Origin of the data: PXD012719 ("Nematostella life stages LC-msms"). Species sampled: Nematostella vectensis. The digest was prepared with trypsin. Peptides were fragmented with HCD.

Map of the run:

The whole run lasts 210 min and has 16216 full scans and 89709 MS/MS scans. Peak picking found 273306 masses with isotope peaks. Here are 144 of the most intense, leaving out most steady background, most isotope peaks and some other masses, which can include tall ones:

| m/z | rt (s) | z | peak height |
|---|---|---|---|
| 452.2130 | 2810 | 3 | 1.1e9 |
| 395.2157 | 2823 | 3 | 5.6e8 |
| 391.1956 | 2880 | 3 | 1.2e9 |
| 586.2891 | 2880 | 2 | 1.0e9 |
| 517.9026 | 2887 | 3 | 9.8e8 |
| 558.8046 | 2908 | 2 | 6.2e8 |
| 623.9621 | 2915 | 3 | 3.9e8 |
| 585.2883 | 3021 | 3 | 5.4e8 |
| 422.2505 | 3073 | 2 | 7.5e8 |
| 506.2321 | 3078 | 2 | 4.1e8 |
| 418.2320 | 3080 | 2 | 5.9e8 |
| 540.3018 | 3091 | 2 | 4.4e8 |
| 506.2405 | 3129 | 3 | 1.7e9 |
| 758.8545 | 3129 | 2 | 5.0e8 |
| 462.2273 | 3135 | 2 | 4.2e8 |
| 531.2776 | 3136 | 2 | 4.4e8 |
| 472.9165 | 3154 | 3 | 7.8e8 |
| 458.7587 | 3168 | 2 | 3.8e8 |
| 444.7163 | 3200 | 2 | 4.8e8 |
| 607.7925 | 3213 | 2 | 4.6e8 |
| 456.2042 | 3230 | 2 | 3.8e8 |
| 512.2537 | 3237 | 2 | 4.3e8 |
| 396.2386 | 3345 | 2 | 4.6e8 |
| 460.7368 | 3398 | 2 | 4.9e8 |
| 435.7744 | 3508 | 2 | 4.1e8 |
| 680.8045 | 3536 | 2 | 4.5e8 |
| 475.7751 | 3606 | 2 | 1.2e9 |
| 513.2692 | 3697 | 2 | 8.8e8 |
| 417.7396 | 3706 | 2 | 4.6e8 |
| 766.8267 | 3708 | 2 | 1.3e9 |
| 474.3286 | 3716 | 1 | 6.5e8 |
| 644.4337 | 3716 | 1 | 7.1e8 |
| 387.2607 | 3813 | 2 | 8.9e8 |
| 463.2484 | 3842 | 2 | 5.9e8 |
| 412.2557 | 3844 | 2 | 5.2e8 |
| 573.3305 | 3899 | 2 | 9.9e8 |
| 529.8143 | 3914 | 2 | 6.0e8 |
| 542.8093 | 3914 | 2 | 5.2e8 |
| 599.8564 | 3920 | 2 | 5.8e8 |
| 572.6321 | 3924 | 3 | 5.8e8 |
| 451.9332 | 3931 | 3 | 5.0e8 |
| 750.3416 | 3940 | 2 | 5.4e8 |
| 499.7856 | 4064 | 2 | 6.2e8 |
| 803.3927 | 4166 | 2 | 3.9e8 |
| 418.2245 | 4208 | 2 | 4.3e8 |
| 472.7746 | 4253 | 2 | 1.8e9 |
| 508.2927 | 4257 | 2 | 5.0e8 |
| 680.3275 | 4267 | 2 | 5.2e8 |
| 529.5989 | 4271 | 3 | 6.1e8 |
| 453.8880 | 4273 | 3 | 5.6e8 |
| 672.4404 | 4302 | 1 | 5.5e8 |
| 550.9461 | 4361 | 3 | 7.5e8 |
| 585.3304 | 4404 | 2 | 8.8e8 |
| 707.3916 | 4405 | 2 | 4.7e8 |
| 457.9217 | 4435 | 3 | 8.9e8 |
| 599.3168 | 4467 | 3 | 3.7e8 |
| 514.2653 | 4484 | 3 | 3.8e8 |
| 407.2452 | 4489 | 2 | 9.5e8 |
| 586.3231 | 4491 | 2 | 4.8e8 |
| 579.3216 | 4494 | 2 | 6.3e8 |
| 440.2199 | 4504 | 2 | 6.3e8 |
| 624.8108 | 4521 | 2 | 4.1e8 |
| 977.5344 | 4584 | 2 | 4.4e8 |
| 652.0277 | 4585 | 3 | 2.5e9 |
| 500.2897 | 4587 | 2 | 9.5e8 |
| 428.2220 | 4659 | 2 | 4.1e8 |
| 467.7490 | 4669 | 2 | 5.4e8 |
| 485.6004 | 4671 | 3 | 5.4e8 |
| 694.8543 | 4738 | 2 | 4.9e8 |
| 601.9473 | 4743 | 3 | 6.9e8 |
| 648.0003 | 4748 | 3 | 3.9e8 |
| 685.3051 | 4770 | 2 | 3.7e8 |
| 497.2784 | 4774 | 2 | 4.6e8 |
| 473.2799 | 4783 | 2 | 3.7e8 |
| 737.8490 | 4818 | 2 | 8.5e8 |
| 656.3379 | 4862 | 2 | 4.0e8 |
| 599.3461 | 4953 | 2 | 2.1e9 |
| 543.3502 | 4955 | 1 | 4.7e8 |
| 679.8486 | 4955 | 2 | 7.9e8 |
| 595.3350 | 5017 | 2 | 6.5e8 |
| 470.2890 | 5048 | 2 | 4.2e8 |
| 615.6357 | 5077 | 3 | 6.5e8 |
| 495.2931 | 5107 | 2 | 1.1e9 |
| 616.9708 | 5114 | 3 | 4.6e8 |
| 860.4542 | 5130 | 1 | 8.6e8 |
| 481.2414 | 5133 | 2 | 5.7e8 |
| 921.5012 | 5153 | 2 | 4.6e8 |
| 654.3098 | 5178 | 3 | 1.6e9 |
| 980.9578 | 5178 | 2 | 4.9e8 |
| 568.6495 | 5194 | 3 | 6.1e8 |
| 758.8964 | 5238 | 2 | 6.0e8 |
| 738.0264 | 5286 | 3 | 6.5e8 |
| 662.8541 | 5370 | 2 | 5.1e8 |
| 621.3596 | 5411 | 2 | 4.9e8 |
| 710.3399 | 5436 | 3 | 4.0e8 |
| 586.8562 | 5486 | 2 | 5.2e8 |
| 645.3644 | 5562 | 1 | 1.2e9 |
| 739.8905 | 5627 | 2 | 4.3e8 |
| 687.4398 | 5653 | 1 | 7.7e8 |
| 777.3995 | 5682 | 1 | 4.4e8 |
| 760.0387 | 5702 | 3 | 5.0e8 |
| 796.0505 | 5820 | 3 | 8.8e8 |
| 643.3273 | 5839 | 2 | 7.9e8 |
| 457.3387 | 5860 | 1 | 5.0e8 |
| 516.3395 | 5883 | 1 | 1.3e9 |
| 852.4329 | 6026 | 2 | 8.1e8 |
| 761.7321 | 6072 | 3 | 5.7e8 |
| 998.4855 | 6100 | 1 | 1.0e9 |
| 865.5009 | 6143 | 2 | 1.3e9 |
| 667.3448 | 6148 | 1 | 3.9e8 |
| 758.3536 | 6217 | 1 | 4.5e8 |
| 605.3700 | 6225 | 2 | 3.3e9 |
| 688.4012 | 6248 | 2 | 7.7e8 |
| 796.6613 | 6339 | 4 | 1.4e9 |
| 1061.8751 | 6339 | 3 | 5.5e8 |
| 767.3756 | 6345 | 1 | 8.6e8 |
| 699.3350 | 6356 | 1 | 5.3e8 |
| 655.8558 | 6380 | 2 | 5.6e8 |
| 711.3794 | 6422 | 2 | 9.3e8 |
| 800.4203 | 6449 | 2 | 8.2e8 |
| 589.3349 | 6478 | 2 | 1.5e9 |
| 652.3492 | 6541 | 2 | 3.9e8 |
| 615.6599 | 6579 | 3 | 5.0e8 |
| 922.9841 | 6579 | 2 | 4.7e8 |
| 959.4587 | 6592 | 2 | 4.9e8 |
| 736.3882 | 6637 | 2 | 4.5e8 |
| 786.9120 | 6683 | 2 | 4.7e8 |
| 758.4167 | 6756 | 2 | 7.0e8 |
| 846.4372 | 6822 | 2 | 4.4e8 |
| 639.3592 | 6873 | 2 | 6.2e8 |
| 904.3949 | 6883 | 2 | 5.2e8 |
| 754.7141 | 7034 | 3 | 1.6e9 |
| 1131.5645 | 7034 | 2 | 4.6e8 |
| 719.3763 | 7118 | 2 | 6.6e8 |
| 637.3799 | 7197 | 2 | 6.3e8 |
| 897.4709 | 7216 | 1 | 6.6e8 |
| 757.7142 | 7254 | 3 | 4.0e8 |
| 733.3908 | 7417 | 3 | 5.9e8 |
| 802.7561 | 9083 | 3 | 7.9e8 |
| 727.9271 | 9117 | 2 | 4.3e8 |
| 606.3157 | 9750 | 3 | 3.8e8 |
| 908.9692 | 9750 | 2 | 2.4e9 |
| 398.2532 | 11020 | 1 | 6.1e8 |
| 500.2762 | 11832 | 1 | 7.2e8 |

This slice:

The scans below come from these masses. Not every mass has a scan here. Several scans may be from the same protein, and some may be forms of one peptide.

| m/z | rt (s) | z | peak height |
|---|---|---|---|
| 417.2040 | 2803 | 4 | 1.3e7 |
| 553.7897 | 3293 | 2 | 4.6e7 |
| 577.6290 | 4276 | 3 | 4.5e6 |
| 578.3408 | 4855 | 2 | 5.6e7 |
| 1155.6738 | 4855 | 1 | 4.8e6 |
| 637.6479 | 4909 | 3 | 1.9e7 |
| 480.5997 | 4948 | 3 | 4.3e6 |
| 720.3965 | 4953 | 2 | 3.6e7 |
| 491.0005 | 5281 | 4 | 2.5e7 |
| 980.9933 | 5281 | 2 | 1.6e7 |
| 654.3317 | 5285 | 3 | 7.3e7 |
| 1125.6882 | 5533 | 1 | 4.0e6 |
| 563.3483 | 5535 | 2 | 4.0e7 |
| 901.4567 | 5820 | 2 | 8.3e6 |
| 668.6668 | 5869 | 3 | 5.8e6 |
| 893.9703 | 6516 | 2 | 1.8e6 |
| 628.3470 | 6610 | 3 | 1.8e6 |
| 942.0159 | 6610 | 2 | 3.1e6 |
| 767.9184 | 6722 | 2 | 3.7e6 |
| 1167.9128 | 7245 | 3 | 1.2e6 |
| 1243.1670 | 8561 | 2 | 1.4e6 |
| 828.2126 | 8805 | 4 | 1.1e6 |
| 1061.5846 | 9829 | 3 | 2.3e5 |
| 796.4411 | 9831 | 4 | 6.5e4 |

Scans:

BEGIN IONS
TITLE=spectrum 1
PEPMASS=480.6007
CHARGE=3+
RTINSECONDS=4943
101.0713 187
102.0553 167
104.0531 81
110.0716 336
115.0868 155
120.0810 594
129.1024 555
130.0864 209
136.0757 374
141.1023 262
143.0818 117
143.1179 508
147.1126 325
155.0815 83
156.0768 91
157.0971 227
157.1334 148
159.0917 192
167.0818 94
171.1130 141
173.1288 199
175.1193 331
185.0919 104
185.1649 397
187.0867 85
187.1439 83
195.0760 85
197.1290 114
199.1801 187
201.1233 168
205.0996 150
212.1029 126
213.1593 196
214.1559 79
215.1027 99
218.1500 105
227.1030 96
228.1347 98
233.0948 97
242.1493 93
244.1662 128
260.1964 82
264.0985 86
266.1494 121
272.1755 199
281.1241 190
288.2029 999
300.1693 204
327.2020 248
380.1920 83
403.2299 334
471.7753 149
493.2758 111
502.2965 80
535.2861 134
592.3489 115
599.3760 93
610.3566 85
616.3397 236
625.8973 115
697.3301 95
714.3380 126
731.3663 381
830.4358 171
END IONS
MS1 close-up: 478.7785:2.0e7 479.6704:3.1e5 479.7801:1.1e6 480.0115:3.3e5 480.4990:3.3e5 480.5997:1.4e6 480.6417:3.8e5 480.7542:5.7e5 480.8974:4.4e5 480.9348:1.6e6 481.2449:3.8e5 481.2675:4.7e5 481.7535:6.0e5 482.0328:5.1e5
Ranking:
  VINPSVVDNVDLR (99%)
Protein: T-complex protein 1 subunit delta (NEMVEDRAFT_v1g176357, A7T288)
Peaks accounted for: 288.2029 y2 | 185.1649 a2 | 731.3663 y6 | 403.2299 y3 | 175.1193 y1 | 327.2020 b3 | 616.3397 y5 | 213.1593 b2 | 830.4358 y7 | 714.3380 y6-17 | 592.3489 b6-18 | 493.2758 b5-18 | 610.3566 b6 | 502.2965 y4

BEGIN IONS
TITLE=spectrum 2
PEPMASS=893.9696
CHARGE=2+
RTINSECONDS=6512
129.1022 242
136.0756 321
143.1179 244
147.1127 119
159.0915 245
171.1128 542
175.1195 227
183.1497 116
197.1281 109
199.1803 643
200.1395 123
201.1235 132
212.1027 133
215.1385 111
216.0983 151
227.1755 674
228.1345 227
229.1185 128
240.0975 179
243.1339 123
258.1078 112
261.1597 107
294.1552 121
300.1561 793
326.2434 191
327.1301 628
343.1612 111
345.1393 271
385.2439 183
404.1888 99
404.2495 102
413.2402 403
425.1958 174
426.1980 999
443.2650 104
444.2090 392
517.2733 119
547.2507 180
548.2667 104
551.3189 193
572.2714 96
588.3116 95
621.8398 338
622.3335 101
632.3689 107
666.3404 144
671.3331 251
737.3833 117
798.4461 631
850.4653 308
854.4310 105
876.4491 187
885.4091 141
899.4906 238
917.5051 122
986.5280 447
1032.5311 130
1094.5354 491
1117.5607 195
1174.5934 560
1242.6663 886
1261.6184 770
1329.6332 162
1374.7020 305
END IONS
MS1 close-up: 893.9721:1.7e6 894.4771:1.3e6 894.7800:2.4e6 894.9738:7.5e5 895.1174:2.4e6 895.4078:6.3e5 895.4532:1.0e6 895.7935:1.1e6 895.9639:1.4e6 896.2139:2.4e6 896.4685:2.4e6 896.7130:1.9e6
Ranking:
  AVEILSGMSTPLALNDR (99%)
Protein: T-complex protein 1 subunit delta (NEMVEDRAFT_v1g176357, A7T288)
Peaks accounted for: 300.1561 b3 | 1261.6184 y12 | 798.4461 y7 | 1174.5934 y11 | 171.1128 b2 | 986.5280 y9 | 413.2402 b4 | 1374.7020 y13 | 143.1179 a2 | 899.4906 y8 | 175.1195 y1 | 1117.5607 y10 | 385.2439 a4 | 517.2733 y4 | 343.1612 int LND | 404.1888 y3 | 588.3116 y5

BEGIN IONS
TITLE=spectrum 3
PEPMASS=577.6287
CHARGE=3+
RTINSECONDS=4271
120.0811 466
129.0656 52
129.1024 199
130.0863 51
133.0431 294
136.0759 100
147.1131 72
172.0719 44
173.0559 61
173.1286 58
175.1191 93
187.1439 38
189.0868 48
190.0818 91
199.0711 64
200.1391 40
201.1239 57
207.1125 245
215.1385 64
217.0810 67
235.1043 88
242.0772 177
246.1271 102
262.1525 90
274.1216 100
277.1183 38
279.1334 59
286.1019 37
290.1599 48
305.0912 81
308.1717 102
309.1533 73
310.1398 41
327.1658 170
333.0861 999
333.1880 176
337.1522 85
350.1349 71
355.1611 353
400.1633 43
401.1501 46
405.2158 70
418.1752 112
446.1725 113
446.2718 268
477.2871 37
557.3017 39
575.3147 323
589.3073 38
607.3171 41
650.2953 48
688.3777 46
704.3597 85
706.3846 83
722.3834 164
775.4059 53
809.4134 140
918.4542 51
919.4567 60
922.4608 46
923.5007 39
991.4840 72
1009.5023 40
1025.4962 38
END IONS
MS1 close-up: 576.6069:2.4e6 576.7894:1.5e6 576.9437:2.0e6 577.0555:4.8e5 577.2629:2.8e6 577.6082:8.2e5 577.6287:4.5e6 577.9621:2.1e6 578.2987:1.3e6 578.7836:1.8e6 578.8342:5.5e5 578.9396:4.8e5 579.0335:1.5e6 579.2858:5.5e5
Ranking:
  GIHPTTVSESFELASR (99%)
Protein: T-complex protein 1 subunit delta (NEMVEDRAFT_v1g176357, A7T288)
Peaks accounted for: 120.0811 immonium F | 575.3147 y5 | 446.2718 y4 | 333.1880 y3 | 722.3834 y6 | 809.4134 y7 | 308.1717 b3 | 175.1191 y1 | 262.1525 y2 | 706.3846 b7 | 991.4840 b10-18 | 405.2158 y7^2 | 775.4059 b8-18 | 290.1599 b3-18 | 922.4608 b9 | 688.3777 b7-18 | 607.3171 b6 | 1009.5023 b10 | 557.3017 y5-18 | 1025.4962 y9 | 589.3073 b6-18

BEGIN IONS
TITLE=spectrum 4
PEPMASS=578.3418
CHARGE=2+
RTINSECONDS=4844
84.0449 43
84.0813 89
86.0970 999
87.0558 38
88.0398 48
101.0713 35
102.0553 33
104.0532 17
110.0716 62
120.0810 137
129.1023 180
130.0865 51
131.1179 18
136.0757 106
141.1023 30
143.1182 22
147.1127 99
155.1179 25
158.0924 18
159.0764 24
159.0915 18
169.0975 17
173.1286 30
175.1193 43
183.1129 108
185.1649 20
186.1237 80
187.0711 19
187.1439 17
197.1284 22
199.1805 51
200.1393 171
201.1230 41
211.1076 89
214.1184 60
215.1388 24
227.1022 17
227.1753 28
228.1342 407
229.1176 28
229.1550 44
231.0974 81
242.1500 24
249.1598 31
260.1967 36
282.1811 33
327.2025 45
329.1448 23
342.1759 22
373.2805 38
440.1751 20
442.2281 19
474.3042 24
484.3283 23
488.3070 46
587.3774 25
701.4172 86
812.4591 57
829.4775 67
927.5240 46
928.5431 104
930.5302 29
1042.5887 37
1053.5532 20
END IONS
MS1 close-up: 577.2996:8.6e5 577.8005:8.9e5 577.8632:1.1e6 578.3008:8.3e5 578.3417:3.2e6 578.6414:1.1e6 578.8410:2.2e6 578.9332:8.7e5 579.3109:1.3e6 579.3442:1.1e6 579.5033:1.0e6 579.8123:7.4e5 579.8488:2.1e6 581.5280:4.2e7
Ranking:
  INVQNVDLLK (99%)
Protein: JmjC domain-containing protein (NEMVEDRAFT_v1g172835, A7SPF6)
Peaks accounted for: 86.0970 immonium L/I | 228.1342 b2 | 129.1023 y1-18 | 200.1393 a2 | 928.5431 y8 | 147.1127 y1 | 84.0813 immonium K-17 | 211.1076 b2-17 | 701.4172 y6 | 186.1237 int NV-28 | 829.4775 y7 | 214.1184 int NV | 199.1805 int LL-28 | 130.0865 y1-17 | 88.0398 immonium D | 488.3070 y4 | 327.2025 b3 | 84.0449 immonium Q-17 | 201.1230 int DL-28 | 87.0558 immonium N | 373.2805 y3 | 1042.5887 y9 | 260.1967 y2 | 101.0713 immonium Q | 227.1753 int LL | 229.1176 int DL | 587.3774 y5 | 329.1448 int NVD | 342.1759 int NVQ | 442.2281 int NVDL

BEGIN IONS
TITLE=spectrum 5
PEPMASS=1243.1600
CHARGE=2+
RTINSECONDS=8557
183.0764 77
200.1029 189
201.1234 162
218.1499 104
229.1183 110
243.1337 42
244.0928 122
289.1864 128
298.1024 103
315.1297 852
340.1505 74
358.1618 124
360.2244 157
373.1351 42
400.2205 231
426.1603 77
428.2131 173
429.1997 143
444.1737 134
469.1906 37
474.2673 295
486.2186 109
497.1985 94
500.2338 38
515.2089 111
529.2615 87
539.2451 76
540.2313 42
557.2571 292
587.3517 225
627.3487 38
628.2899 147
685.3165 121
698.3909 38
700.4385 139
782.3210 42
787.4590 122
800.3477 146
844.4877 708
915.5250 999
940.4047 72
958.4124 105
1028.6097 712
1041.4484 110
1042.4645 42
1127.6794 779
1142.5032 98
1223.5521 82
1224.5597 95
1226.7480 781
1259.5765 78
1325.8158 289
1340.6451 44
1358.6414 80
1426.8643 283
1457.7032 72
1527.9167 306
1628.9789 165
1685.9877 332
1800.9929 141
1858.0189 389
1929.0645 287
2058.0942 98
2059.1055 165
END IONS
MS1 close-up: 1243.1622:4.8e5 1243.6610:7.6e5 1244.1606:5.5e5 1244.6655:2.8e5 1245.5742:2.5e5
Ranking:
  AQDIEAGDGTTTVVVIAGSLLNAAAK (99%)
Protein: T-complex protein 1 subunit delta (NEMVEDRAFT_v1g176357, A7T288)
Peaks accounted for: 915.5250 y10 | 315.1297 b3 | 1226.7480 y13 | 1127.6794 y12 | 1028.6097 y11 | 844.4877 y9 | 1858.0189 y20 | 1685.9877 y18 | 1527.9167 y16 | 474.2673 y5 | 557.2571 b5 | 1325.8158 y14 | 1929.0645 y21 | 1426.8643 y15 | 400.2205 a4 | 587.3517 y6 | 200.1029 b2 | 428.2131 b4 | 2059.1055 y22 13C | 201.1234 y2-17 | 360.2244 y4 | 628.2899 b6 | 800.3477 b8 | 429.1997 int DIEA | 1800.9929 y19 | 700.4385 y7 | 289.1864 y3 | 358.1618 int DIE | 244.0928 int QD | 685.3165 b7 | 1041.4484 b11-18 | 229.1183 int DI | 486.2186 int QDIE | 958.4124 b10 | 218.1499 y2 | 298.1024 b3-17 | 1142.5032 b12-18 | 2058.0942 y22 | 529.2615 a5 | 1358.6414 b14 | 1259.5765 b13 | 183.0764 b2-17 | 539.2451 b5-18 | 340.1505 int DIE-18 | 1457.7032 b15 | 940.4047 b10-18 | 1340.6451 b14-18 | 373.1351 int EAGD | 243.1337 int IE | 540.2313 b5-17

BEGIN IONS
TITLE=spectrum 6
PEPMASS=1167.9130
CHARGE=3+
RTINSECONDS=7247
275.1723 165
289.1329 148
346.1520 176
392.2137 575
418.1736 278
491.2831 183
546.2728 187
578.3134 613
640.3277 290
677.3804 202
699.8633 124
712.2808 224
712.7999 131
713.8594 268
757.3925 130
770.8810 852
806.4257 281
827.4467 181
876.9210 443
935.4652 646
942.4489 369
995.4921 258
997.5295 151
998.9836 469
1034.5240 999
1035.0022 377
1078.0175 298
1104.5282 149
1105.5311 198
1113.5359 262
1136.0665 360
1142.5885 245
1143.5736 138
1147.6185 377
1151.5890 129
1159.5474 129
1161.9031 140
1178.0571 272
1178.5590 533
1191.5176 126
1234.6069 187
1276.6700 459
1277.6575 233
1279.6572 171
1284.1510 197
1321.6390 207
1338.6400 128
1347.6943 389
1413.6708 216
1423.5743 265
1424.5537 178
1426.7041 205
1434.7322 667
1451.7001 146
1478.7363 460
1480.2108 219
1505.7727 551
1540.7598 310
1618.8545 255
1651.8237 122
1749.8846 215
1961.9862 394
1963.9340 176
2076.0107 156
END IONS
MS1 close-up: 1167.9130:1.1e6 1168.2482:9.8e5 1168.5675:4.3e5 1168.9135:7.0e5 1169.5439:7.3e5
Ranking:
  SIGC[+57.0215]KPIASLDHFNPDMLASAELVEEVSVGTSK (99%)
Protein: T-complex protein 1 subunit delta (NEMVEDRAFT_v1g176357, A7T288)
Peaks accounted for: 1034.5240 y10 | 770.8810 b14^2 | 1434.7322 y14 | 935.4652 y9 | 578.3134 y6 | 392.2137 y4 | 1505.7727 y15 | 1178.5590 b22^2 13C | 998.9836 b18^2 | 1478.7363 y28^2 | 1276.6700 y12 | 876.9210 b16^2 | 1961.9862 y19 | 1347.6943 y13 | 1147.6185 y11 | 942.4489 b17^2 | 1540.7598 b14 | 1078.0175 b20^2 | 640.3277 b12^2 | 806.4257 y8 | 418.1736 b4 | 1178.0571 b22^2 | 713.8594 b13^2 | 1113.5359 b21^2 | 1618.8545 y16 | 1142.5885 b11 | 1749.8846 y17 | 1426.7041 b13 | 677.3804 y7 | 1284.1510 b24^2 | 546.2728 b5 | 1234.6069 b23^2 | 491.2831 y5 | 827.4467 b8 | 346.1520 int GC[+57.0215]K | 1279.6572 b12 | 2076.0107 y20 | 1104.5282 b21-18^2 | 289.1329 int C[+57.0215]K | 1161.9031 precursor-18^3

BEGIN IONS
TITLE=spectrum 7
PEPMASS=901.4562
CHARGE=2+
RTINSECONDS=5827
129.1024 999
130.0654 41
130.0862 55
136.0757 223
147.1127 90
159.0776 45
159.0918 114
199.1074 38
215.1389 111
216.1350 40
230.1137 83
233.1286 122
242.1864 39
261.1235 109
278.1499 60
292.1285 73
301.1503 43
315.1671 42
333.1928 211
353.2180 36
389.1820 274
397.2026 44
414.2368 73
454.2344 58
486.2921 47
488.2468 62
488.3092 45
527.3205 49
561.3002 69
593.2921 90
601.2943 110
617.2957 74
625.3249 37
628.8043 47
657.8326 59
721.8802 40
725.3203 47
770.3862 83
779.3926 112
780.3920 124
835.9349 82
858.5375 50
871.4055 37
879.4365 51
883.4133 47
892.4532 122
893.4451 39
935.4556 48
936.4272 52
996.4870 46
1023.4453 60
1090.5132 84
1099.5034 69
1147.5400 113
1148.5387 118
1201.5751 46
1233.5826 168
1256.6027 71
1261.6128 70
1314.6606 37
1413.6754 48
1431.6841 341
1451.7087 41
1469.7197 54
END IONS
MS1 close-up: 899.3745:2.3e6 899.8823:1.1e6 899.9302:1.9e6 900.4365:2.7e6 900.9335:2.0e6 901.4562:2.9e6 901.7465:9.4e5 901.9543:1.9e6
Ranking:
  ELKPTPLSEMDIDWK (99%)
Protein: JmjC domain-containing protein (NEMVEDRAFT_v1g172835, A7SPF6)
Peaks accounted for: 129.1024 y1-18 | 1431.6841 y12 | 333.1928 y2 | 1233.5826 y10 | 780.3920 y13^2 | 892.4532 precursor-18^2 | 159.0918 immonium W | 215.1389 a2 | 147.1127 y1 | 617.2957 y10^2 | 561.3002 y4 | 1023.4453 y8 | 130.0862 y1-17 | 1469.7197 b13 | 1413.6754 y12-18 | 1451.7087 b13-18 | 353.2180 b3-18

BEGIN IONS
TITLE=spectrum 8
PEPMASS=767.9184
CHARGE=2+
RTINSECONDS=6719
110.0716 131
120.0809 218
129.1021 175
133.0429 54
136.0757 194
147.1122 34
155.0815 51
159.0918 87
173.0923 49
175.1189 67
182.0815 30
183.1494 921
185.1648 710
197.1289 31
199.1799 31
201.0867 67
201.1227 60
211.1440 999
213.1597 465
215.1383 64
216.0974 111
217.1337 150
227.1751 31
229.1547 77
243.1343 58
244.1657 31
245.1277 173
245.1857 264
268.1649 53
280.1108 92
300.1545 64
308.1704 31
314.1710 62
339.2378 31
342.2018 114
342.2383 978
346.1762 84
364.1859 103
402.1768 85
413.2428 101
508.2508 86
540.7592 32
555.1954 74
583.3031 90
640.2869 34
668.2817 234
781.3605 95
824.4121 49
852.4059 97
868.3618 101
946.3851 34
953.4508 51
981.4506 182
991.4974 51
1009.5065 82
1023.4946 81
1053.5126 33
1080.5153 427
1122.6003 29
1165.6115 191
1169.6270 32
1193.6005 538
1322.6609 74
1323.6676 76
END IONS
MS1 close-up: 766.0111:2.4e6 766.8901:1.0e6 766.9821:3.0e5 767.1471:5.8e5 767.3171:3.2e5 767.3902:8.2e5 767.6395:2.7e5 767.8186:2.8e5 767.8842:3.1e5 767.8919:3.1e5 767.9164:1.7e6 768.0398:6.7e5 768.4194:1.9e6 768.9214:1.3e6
Ranking:
  LVEALC[+57.0215]AEHGIPLL (99%)
Protein: 40S ribosomal protein S12 (NEMVEDRAFT_v1g171532, A7SK96)
Peaks accounted for: 211.1440 int IP | 342.2383 y3 | 183.1494 int IP-28 | 185.1648 a2 | 1193.6005 b11 | 213.1597 b2 | 1080.5153 b10 | 245.1857 y2 | 110.0716 immonium H | 342.2018 b3 | 413.2428 b4 | 1009.5065 y9 | 1023.4946 b9 | 1323.6676 y12 13C | 1322.6609 y12 | 201.0867 int EA | 300.1545 int VEA | 314.1710 int EAL | 133.0429 immonium C(cam) | 268.1649 int GIP | 991.4974 y9-18 | 173.0923 int EA-28 | 540.7592 b10^2 | 227.1751 y2-18 | 308.1704 int HGI | 1122.6003 y10

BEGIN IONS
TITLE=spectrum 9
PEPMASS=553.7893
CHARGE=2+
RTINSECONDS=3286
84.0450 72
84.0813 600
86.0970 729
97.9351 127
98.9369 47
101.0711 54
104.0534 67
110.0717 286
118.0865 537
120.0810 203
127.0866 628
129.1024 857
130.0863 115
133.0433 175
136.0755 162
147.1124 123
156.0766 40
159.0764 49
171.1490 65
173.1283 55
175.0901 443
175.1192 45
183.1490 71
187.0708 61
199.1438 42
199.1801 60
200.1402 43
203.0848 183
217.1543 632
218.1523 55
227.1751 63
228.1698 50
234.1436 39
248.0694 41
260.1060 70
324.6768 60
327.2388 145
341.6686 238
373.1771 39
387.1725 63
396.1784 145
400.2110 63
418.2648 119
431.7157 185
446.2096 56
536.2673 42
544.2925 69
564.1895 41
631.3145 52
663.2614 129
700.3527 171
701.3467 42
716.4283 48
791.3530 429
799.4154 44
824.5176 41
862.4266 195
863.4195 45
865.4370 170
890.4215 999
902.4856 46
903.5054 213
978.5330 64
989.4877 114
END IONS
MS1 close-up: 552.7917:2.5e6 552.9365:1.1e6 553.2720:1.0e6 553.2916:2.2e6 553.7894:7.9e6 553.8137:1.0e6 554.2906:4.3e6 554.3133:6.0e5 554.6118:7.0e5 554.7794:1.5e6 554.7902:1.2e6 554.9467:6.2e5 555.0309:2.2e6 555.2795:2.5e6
Ranking:
  KVVGC[+57.0215]SC[+57.0215]VVV (99%)
Protein: 40S ribosomal protein S12 (NEMVEDRAFT_v1g171532, A7SK96)
Peaks accounted for: 890.4215 b8 | 217.1543 y2 | 84.0813 immonium K-17 | 118.0865 y1 | 791.3530 b7 | 862.4266 a8 | 133.0433 immonium C(cam) | 396.1784 b7^2 | 327.2388 b3 | 989.4877 b9 | 544.2925 b5 | 387.1725 b7-18^2 | 446.2096 int SC[+57.0215]VV | 631.3145 b6 | 228.1698 b2 | 199.1438 y2-18

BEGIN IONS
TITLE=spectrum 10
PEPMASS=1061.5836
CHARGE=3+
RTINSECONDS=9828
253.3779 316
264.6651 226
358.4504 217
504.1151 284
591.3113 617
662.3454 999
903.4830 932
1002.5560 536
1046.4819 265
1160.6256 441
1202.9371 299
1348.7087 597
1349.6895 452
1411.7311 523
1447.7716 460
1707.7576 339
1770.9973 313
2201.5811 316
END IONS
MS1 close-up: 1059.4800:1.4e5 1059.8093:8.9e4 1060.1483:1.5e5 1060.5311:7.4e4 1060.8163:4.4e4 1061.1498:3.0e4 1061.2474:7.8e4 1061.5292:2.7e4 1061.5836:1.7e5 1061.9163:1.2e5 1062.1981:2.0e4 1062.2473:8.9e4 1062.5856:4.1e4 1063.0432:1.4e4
Ranking:
  GTVTNILEENVLQPLLVSTSAVQLASETVR as its M+1 isotope (90%)
Protein: T-complex protein 1 subunit delta (NEMVEDRAFT_v1g176357, A7T288)
Peaks accounted for: 662.3454 y6 | 903.4830 y8 | 591.3113 y5 | 1348.7087 y13 | 1002.5560 y9 | 1411.7311 b13 | 1447.7716 y14 | 1160.6256 y11 | 1770.9973 y17

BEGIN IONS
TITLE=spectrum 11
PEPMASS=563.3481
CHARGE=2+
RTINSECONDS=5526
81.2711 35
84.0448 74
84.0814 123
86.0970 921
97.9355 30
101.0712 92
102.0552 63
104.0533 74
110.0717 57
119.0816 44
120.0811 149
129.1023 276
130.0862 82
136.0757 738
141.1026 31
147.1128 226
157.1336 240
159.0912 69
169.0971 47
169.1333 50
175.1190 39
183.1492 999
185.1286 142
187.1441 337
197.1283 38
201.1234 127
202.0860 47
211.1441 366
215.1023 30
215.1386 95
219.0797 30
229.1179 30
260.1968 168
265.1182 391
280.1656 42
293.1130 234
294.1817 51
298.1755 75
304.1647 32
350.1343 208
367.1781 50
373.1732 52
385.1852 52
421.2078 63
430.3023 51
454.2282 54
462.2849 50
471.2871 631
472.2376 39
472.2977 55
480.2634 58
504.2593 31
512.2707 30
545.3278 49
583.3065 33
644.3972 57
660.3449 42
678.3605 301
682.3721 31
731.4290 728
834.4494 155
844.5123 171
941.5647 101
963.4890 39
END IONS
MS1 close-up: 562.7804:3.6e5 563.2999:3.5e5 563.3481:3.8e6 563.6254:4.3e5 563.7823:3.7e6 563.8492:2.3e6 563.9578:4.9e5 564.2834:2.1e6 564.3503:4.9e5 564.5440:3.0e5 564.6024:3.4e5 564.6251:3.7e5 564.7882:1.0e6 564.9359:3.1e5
Ranking:
  LAPISVDAVLK (99%)
Protein: T-complex protein 1 subunit delta (NEMVEDRAFT_v1g176357, A7T288)
Peaks accounted for: 86.0970 immonium L/I | 731.4290 y7 | 471.2871 y9^2 | 129.1023 y1-18 | 157.1336 a2 | 147.1128 y1 | 844.5123 y8 | 260.1968 y2 | 185.1286 b2 | 84.0814 immonium K-17 | 941.5647 y9 | 130.0862 y1-17 | 298.1755 int PIS | 644.3972 y6 | 373.1732 int SVDA | 430.3023 y4 | 462.2849 y9-18^2 | 545.3278 y5 | 280.1656 int PIS-18 | 583.3065 int PISVDA | 512.2707 int PISVD

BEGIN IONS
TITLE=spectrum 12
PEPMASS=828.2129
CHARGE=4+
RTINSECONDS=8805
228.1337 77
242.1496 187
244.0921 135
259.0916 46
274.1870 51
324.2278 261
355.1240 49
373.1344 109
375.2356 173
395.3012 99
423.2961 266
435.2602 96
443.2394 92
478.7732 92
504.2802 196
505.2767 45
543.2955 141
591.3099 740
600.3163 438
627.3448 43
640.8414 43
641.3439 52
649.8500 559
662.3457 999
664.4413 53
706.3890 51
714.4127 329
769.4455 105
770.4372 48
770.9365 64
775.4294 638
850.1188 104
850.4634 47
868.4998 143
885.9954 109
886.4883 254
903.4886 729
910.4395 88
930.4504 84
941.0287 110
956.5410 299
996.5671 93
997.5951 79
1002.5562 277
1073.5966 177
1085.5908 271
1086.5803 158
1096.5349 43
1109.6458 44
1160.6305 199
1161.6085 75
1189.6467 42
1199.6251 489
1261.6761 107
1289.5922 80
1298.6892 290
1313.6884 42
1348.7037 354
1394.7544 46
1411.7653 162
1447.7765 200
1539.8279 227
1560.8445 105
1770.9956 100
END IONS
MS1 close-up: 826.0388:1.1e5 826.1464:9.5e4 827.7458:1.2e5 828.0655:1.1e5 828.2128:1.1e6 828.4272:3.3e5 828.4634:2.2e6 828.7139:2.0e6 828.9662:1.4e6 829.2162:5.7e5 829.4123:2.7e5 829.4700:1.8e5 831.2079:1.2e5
Ranking:
  KGTVTNILEENVLQPLLVSTSAVQLASETVR (99%)
Protein: T-complex protein 1 subunit delta (NEMVEDRAFT_v1g176357, A7T288)
Peaks accounted for: 662.3457 y6 | 591.3099 y5 | 903.4886 y8 | 775.4294 y7 | 649.8500 b12^2 | 1199.6251 b11 | 600.3163 b11^2 | 1348.7037 y13 | 714.4127 b7 | 956.5410 b9 | 1298.6892 b12 | 1002.5562 y9 | 1085.5908 b10 | 423.2961 int PLLV | 324.2278 int PLL | 1539.8279 b14 | 1447.7765 y14 | 1160.6305 y11 | 504.2802 y4 | 242.1496 int LQ | 1073.5966 y10 | 375.2356 y3 | 1411.7653 b13 | 543.2955 b10^2 | 244.0921 int EN | 941.0287 y18-18^2 | 373.1344 int EEN | 885.9954 y17^2 | 1261.6761 y12 | 1560.8445 y15 | 1770.9956 y17 | 443.2394 y8-18^2 | 478.7732 b9^2 | 228.1337 int NI | 641.3439 b12-17^2 | 274.1870 y2 | 706.3890 b13^2 | 355.1240 int EEN-18 | 1394.7544 b13-17 | 259.0916 int EE | 640.8414 b12-18^2

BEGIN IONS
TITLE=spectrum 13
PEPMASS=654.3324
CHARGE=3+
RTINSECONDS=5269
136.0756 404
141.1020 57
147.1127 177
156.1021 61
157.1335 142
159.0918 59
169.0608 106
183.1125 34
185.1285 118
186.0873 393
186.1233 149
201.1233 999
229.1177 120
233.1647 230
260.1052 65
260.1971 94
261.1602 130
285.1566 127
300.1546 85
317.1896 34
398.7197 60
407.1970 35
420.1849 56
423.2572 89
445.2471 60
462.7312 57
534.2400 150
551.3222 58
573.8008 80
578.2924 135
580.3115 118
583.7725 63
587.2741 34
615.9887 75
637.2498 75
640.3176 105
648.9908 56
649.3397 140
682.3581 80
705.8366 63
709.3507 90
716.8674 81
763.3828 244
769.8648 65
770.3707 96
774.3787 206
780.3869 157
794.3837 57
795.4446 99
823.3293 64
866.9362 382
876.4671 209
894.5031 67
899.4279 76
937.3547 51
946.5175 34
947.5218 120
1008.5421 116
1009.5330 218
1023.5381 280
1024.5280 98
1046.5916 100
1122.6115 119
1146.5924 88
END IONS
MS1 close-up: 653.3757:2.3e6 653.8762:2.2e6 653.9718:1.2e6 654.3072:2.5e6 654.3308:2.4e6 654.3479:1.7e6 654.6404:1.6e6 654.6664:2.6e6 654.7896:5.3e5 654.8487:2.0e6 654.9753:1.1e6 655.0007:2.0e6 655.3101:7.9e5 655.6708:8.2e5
Ranking:
  DIGKDSQAHDVLMQYLK (99%)
Protein: 40S ribosomal protein S12 (NEMVEDRAFT_v1g171532, A7SK96)
Peaks accounted for: 201.1233 a2 | 136.0756 immonium Y | 866.9362 y15^2 | 1009.5330 y8 | 774.3787 y13^2 | 147.1127 y1 | 534.2400 b10^2 | 186.1233 int GK | 578.2924 y15^3 | 229.1177 b2 | 640.3176 b12^2 | 795.4446 y6 | 770.3707 b14^2 13C | 260.1971 y2 | 423.2572 y3 | 1146.5924 y9 | 716.8674 y12^2 | 682.3581 y5 | 573.8008 y9^2 | 899.4279 b16-17^2 | 615.9887 y16^3 | 894.5031 y7 | 769.8648 b14^2 | 260.1052 int MQ | 705.8366 b13^2 | 583.7725 b11^2 | 551.3222 y4

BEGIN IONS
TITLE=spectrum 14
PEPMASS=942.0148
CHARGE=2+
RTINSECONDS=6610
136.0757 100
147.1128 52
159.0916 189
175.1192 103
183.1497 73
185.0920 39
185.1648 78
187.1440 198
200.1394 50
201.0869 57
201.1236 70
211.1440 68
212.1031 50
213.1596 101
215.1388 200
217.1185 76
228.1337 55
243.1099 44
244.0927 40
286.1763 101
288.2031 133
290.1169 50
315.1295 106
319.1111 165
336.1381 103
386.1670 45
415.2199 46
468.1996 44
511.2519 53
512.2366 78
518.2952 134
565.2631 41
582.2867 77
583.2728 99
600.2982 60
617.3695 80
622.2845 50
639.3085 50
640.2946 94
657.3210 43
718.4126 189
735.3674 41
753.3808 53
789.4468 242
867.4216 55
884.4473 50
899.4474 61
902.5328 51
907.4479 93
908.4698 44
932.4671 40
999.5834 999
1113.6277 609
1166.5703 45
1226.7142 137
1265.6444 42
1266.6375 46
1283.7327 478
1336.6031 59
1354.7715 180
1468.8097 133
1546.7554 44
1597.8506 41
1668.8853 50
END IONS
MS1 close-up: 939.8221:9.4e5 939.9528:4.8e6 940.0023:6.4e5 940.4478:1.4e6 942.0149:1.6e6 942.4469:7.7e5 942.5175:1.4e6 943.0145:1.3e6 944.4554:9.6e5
Ranking:
  TLAENAGLNPIATVTELR (99%)
Protein: T-complex protein 1 subunit delta (NEMVEDRAFT_v1g176357, A7T288)
Peaks accounted for: 999.5834 y9 | 1113.6277 y10 | 1283.7327 y12 | 789.4468 y7 | 215.1388 b2 | 187.1440 a2 | 718.4126 y6 | 1354.7715 y13 | 1226.7142 y11 | 518.2952 y4 | 288.2031 y2 | 1468.8097 y14 | 315.1295 int AEN | 175.1192 y1 | 286.1763 b3 | 583.2728 b6-17 | 640.2946 b7-17 | 617.3695 y5 | 512.2366 b5-17 | 582.2867 b6-18 | 183.1497 int PI-28 | 201.1236 int TV | 211.1440 int PI | 600.2982 b6 | 201.0869 int AE | 228.1337 int LN | 867.4216 b9-17 | 753.3808 b8-17 | 511.2519 b5-18 | 902.5328 y8 | 639.3085 b7-18 | 1668.8853 y16 | 200.1394 int LN-28 | 212.1031 int NP | 884.4473 b9 | 415.2199 b4 | 386.1670 int AENA | 243.1099 int NAG | 657.3210 b7 | 1597.8506 y15 | 244.0927 int EN

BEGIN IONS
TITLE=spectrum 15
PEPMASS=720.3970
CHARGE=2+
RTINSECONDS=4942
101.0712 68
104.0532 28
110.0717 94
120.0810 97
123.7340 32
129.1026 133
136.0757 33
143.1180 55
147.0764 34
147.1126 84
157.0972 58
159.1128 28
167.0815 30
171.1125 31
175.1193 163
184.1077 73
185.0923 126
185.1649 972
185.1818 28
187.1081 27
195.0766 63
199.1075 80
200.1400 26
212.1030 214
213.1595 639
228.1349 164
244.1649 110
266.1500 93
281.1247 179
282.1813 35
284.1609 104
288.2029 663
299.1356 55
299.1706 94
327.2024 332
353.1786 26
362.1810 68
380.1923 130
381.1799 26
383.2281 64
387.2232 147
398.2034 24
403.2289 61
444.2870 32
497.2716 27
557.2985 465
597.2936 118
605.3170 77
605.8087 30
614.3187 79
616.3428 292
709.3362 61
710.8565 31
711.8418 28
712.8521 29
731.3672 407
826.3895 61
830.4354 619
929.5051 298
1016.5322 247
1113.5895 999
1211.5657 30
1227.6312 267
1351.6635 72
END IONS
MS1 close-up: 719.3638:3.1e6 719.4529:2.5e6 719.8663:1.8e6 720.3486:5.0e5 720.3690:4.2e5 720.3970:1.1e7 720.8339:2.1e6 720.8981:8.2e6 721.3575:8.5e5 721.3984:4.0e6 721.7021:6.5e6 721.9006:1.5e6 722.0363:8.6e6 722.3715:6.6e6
The same neutral mass as scan 1, in a different charge state and at about the same time. The peaks in common include scan 1's b2, b3, y1, y2, y3, y5, y6 and y7.
Ranking:
  VINPSVVDNVDLR (99%)
Protein: T-complex protein 1 subunit delta (NEMVEDRAFT_v1g176357, A7T288)
Peaks accounted for: 1113.5895 y10 | 185.1649 a2 | 288.2029 y2 | 213.1595 b2 | 830.4354 y7 | 557.2985 y10^2 | 731.3672 y6 | 327.2024 b3 | 929.5051 y8 | 616.3428 y5 | 1227.6312 y11 | 1016.5322 y9 | 212.1030 int NP | 281.1247 int NPS-18 | 228.1349 int IN | 175.1193 y1 | 185.0923 int PS | 284.1609 int PSV | 266.1500 int PSV-18 | 614.3187 y11^2 | 605.3170 y11-18^2 | 184.1077 int NP-28 | 383.2281 int PSVV | 403.2289 y3 | 157.0972 int PS-28 | 299.1356 int NPS | 605.8087 y11-17^2 | 167.0815 int PS-18 | 159.1128 int SV-28 | 187.1081 int SV | 200.1400 int IN-28 | 398.2034 int NPSV

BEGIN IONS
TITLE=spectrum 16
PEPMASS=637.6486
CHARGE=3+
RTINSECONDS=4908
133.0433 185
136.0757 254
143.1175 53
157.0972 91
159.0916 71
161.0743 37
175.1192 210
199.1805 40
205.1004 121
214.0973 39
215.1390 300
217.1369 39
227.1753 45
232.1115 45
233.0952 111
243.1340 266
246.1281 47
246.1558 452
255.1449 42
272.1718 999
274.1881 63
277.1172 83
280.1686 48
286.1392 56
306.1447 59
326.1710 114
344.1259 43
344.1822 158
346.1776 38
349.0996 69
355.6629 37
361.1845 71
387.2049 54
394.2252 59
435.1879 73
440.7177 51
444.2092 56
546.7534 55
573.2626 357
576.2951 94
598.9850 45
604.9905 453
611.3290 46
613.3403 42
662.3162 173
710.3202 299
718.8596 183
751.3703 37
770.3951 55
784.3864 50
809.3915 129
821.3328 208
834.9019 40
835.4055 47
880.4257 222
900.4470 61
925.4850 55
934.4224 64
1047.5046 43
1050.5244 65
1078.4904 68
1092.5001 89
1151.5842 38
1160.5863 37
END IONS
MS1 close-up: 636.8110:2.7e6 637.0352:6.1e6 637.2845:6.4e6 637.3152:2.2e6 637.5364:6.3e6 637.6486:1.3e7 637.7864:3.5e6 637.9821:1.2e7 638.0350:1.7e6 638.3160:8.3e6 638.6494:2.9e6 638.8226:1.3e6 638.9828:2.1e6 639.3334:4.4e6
Ranking:
  MYQPIDLLEYGLDNAR (50%)
  NEYPKDIIEAAM[+15.9949]KSER as its M+1 isotope (5%)
  another sequence or form (45%)
More than one peptide fits the precursor and some of the fragments.
Protein: EF-hand domain-containing protein (NEMVEDRAFT_v1g247384, A7STV8), if the peptide is right
Fragments explained for the first candidate: 246.1558 y2 | 136.0757 immonium Y | 175.1192 y1 | 1050.5244 y9

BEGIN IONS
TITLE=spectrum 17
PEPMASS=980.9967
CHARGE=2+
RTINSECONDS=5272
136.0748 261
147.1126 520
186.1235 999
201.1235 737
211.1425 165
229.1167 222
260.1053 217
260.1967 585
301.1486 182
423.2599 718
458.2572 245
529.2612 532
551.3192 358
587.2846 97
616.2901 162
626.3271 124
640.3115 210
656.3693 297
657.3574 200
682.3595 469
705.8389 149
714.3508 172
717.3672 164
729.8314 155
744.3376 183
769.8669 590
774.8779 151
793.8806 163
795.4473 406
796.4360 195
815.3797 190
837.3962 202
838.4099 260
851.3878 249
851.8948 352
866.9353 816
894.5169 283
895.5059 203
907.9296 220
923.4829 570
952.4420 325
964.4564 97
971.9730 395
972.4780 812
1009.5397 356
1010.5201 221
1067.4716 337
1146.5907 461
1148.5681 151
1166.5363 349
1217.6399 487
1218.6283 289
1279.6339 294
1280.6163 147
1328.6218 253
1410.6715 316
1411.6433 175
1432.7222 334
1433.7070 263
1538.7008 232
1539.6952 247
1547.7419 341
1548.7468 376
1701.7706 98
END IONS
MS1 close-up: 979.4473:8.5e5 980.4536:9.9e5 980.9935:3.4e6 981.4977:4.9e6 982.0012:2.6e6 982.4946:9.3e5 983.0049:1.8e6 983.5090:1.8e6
Same neutral mass as scan 13, in a different charge state and at about the same time. Shared peaks include scan 13's y3, y4, y5, y6, y7, y8, y9 and y15^2.
Ranking:
  DIGKDSQAHDVLMQYLK (99%)
Protein: 40S ribosomal protein S12 (NEMVEDRAFT_v1g171532, A7SK96)
Peaks accounted for: 186.1235 int GK | 866.9353 y15^2 | 972.4780 precursor-17^2 | 201.1235 a2 | 423.2599 y3 | 769.8669 b14^2 | 260.1967 y2 | 923.4829 y16^2 | 529.2612 b5 | 147.1126 y1 | 1217.6399 y10 | 682.3595 y5 | 1146.5907 y9 | 795.4473 y6 | 971.9730 precursor-18^2 | 1548.7468 y13 13C | 551.3192 y4 | 1009.5397 y8 | 851.8948 b15^2 13C | 1166.5363 b11 | 1547.7419 y13 | 1067.4716 b10 | 1432.7222 y12 | 952.4420 b9 | 1410.6715 b13 | 1279.6339 b12 | 894.5169 y7 | 136.0748 immonium Y | 851.3878 b15^2 | 1539.6952 b14 13C | 1538.7008 b14 | 229.1167 b2 | 907.9296 b16^2 | 260.1053 int MQ | 640.3115 b12^2 | 815.3797 b8 | 744.3376 b7 | 301.1486 int GKD | 616.2901 b6 | 705.8389 b13^2 | 1701.7706 b15

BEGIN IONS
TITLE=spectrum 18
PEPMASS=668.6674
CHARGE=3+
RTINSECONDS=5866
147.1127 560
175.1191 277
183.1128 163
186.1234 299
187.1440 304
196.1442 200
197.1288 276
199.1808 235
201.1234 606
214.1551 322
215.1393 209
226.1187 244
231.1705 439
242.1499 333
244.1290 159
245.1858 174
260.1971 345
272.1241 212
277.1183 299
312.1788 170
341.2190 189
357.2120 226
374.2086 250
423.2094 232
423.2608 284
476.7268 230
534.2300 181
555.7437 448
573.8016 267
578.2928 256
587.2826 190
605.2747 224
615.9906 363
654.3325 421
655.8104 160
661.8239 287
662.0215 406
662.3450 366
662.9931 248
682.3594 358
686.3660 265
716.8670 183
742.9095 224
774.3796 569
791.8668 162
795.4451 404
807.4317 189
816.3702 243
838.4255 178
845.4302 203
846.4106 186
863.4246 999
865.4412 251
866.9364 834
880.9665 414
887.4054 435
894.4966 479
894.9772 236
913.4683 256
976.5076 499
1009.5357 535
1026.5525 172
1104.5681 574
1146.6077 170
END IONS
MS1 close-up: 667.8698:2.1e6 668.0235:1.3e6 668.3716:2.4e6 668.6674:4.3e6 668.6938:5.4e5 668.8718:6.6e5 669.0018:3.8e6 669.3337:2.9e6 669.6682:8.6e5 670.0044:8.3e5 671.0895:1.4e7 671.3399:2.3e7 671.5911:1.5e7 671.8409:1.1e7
Compared with scan 17, the neutral mass is about 43.00 Da heavier. Recurring here: that scan's y1, y2, y3, y5, y6, y8, y9 and y15^2. Moved by the same mass, divided by the ion's charge: scan 17's b2 to 272.1241, b12^2 to 661.8239.
Ranking:
  [+43.0058]-DIGKDSQAHDVLMQYLK (75%)
  another sequence or form (25%)
Protein: 40S ribosomal protein S12 (NEMVEDRAFT_v1g171532, A7SK96), if the peptide is right
Peaks accounted for: 866.9364 y15^2 | 774.3796 y13^2 | 147.1127 y1 | 1009.5357 y8 | 555.7437 b10^2 | 795.4451 y6 | 615.9906 y16^3 | 682.3594 y5 | 260.1971 y2 | 661.8239 b12^2 | 423.2608 y3 | 573.8016 y9^2 | 578.2928 y15^3 | 662.9931 precursor-17^3 | 605.2747 b11^2 | 272.1241 b2 | 716.8670 y12^2 | 838.4255 y14^2 | 1146.6077 y9 | 244.1290 a2

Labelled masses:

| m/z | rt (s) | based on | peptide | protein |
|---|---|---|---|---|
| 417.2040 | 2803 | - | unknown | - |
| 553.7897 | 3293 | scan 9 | KVVGC[+57.0215]SC[+57.0215]VVV | 40S ribosomal protein S12 (A7SK96) |
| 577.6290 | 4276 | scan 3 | GIHPTTVSESFELASR | T-complex protein 1 subunit delta (A7T288) |
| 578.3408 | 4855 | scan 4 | INVQNVDLLK | JmjC domain-containing protein (A7SPF6) |
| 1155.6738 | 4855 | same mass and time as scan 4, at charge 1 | INVQNVDLLK | JmjC domain-containing protein (A7SPF6) |
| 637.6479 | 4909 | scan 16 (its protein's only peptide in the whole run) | MYQPIDLLEYGLDNAR (uncertain) | EF-hand domain-containing protein (A7STV8), if the peptide is right (rests on one peptide) |
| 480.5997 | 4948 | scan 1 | VINPSVVDNVDLR | T-complex protein 1 subunit delta (A7T288) |
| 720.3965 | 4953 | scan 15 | VINPSVVDNVDLR | T-complex protein 1 subunit delta (A7T288) |
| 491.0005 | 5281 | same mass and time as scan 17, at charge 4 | DIGKDSQAHDVLMQYLK | 40S ribosomal protein S12 (A7SK96) |
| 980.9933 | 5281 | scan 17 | DIGKDSQAHDVLMQYLK | 40S ribosomal protein S12 (A7SK96) |
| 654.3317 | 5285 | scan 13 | DIGKDSQAHDVLMQYLK | 40S ribosomal protein S12 (A7SK96) |
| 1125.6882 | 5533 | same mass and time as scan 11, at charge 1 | LAPISVDAVLK | T-complex protein 1 subunit delta (A7T288) |
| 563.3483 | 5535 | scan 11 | LAPISVDAVLK | T-complex protein 1 subunit delta (A7T288) |
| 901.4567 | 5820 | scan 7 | ELKPTPLSEMDIDWK | JmjC domain-containing protein (A7SPF6) |
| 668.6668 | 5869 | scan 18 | [+43.0058]-DIGKDSQAHDVLMQYLK (uncertain) | 40S ribosomal protein S12 (A7SK96), if the peptide is right |
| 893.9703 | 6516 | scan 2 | AVEILSGMSTPLALNDR | T-complex protein 1 subunit delta (A7T288) |
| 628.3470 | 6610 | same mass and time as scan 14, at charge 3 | TLAENAGLNPIATVTELR | T-complex protein 1 subunit delta (A7T288) |
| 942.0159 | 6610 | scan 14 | TLAENAGLNPIATVTELR | T-complex protein 1 subunit delta (A7T288) |
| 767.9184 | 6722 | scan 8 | LVEALC[+57.0215]AEHGIPLL | 40S ribosomal protein S12 (A7SK96) |
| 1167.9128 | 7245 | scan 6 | SIGC[+57.0215]KPIASLDHFNPDMLASAELVEEVSVGTSK | T-complex protein 1 subunit delta (A7T288) |
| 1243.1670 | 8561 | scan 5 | AQDIEAGDGTTTVVVIAGSLLNAAAK | T-complex protein 1 subunit delta (A7T288) |
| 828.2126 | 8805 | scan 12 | KGTVTNILEENVLQPLLVSTSAVQLASETVR | T-complex protein 1 subunit delta (A7T288) |
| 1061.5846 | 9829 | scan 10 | GTVTNILEENVLQPLLVSTSAVQLASETVR as its M+1 isotope | T-complex protein 1 subunit delta (A7T288) |
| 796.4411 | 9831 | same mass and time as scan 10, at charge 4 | GTVTNILEENVLQPLLVSTSAVQLASETVR as its M+1 isotope | T-complex protein 1 subunit delta (A7T288) |

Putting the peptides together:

- Scans 1, 2, 3, 5, 6, 10, 11, 12, 14 and 15: 9 peptides of T-complex protein 1 subunit delta (NEMVEDRAFT_v1g176357, A7T288). These scans cover residues 43-68, 73-88, 90-106, 129-152, 287-319, 411-428 and 444-474 of its 486 residues.
- Scans 4 and 7: 2 peptides of JmjC domain-containing protein (NEMVEDRAFT_v1g172835, A7SPF6). These scans cover residues 222-231 and 292-306 of its 324 residues.
- Scans 8, 9, 13 and 17: 3 peptides of 40S ribosomal protein S12 (NEMVEDRAFT_v1g171532, A7SK96). These scans cover residues 71-84, 109-118 and 120-136 of its 141 residues. Scan 18 may belong here too.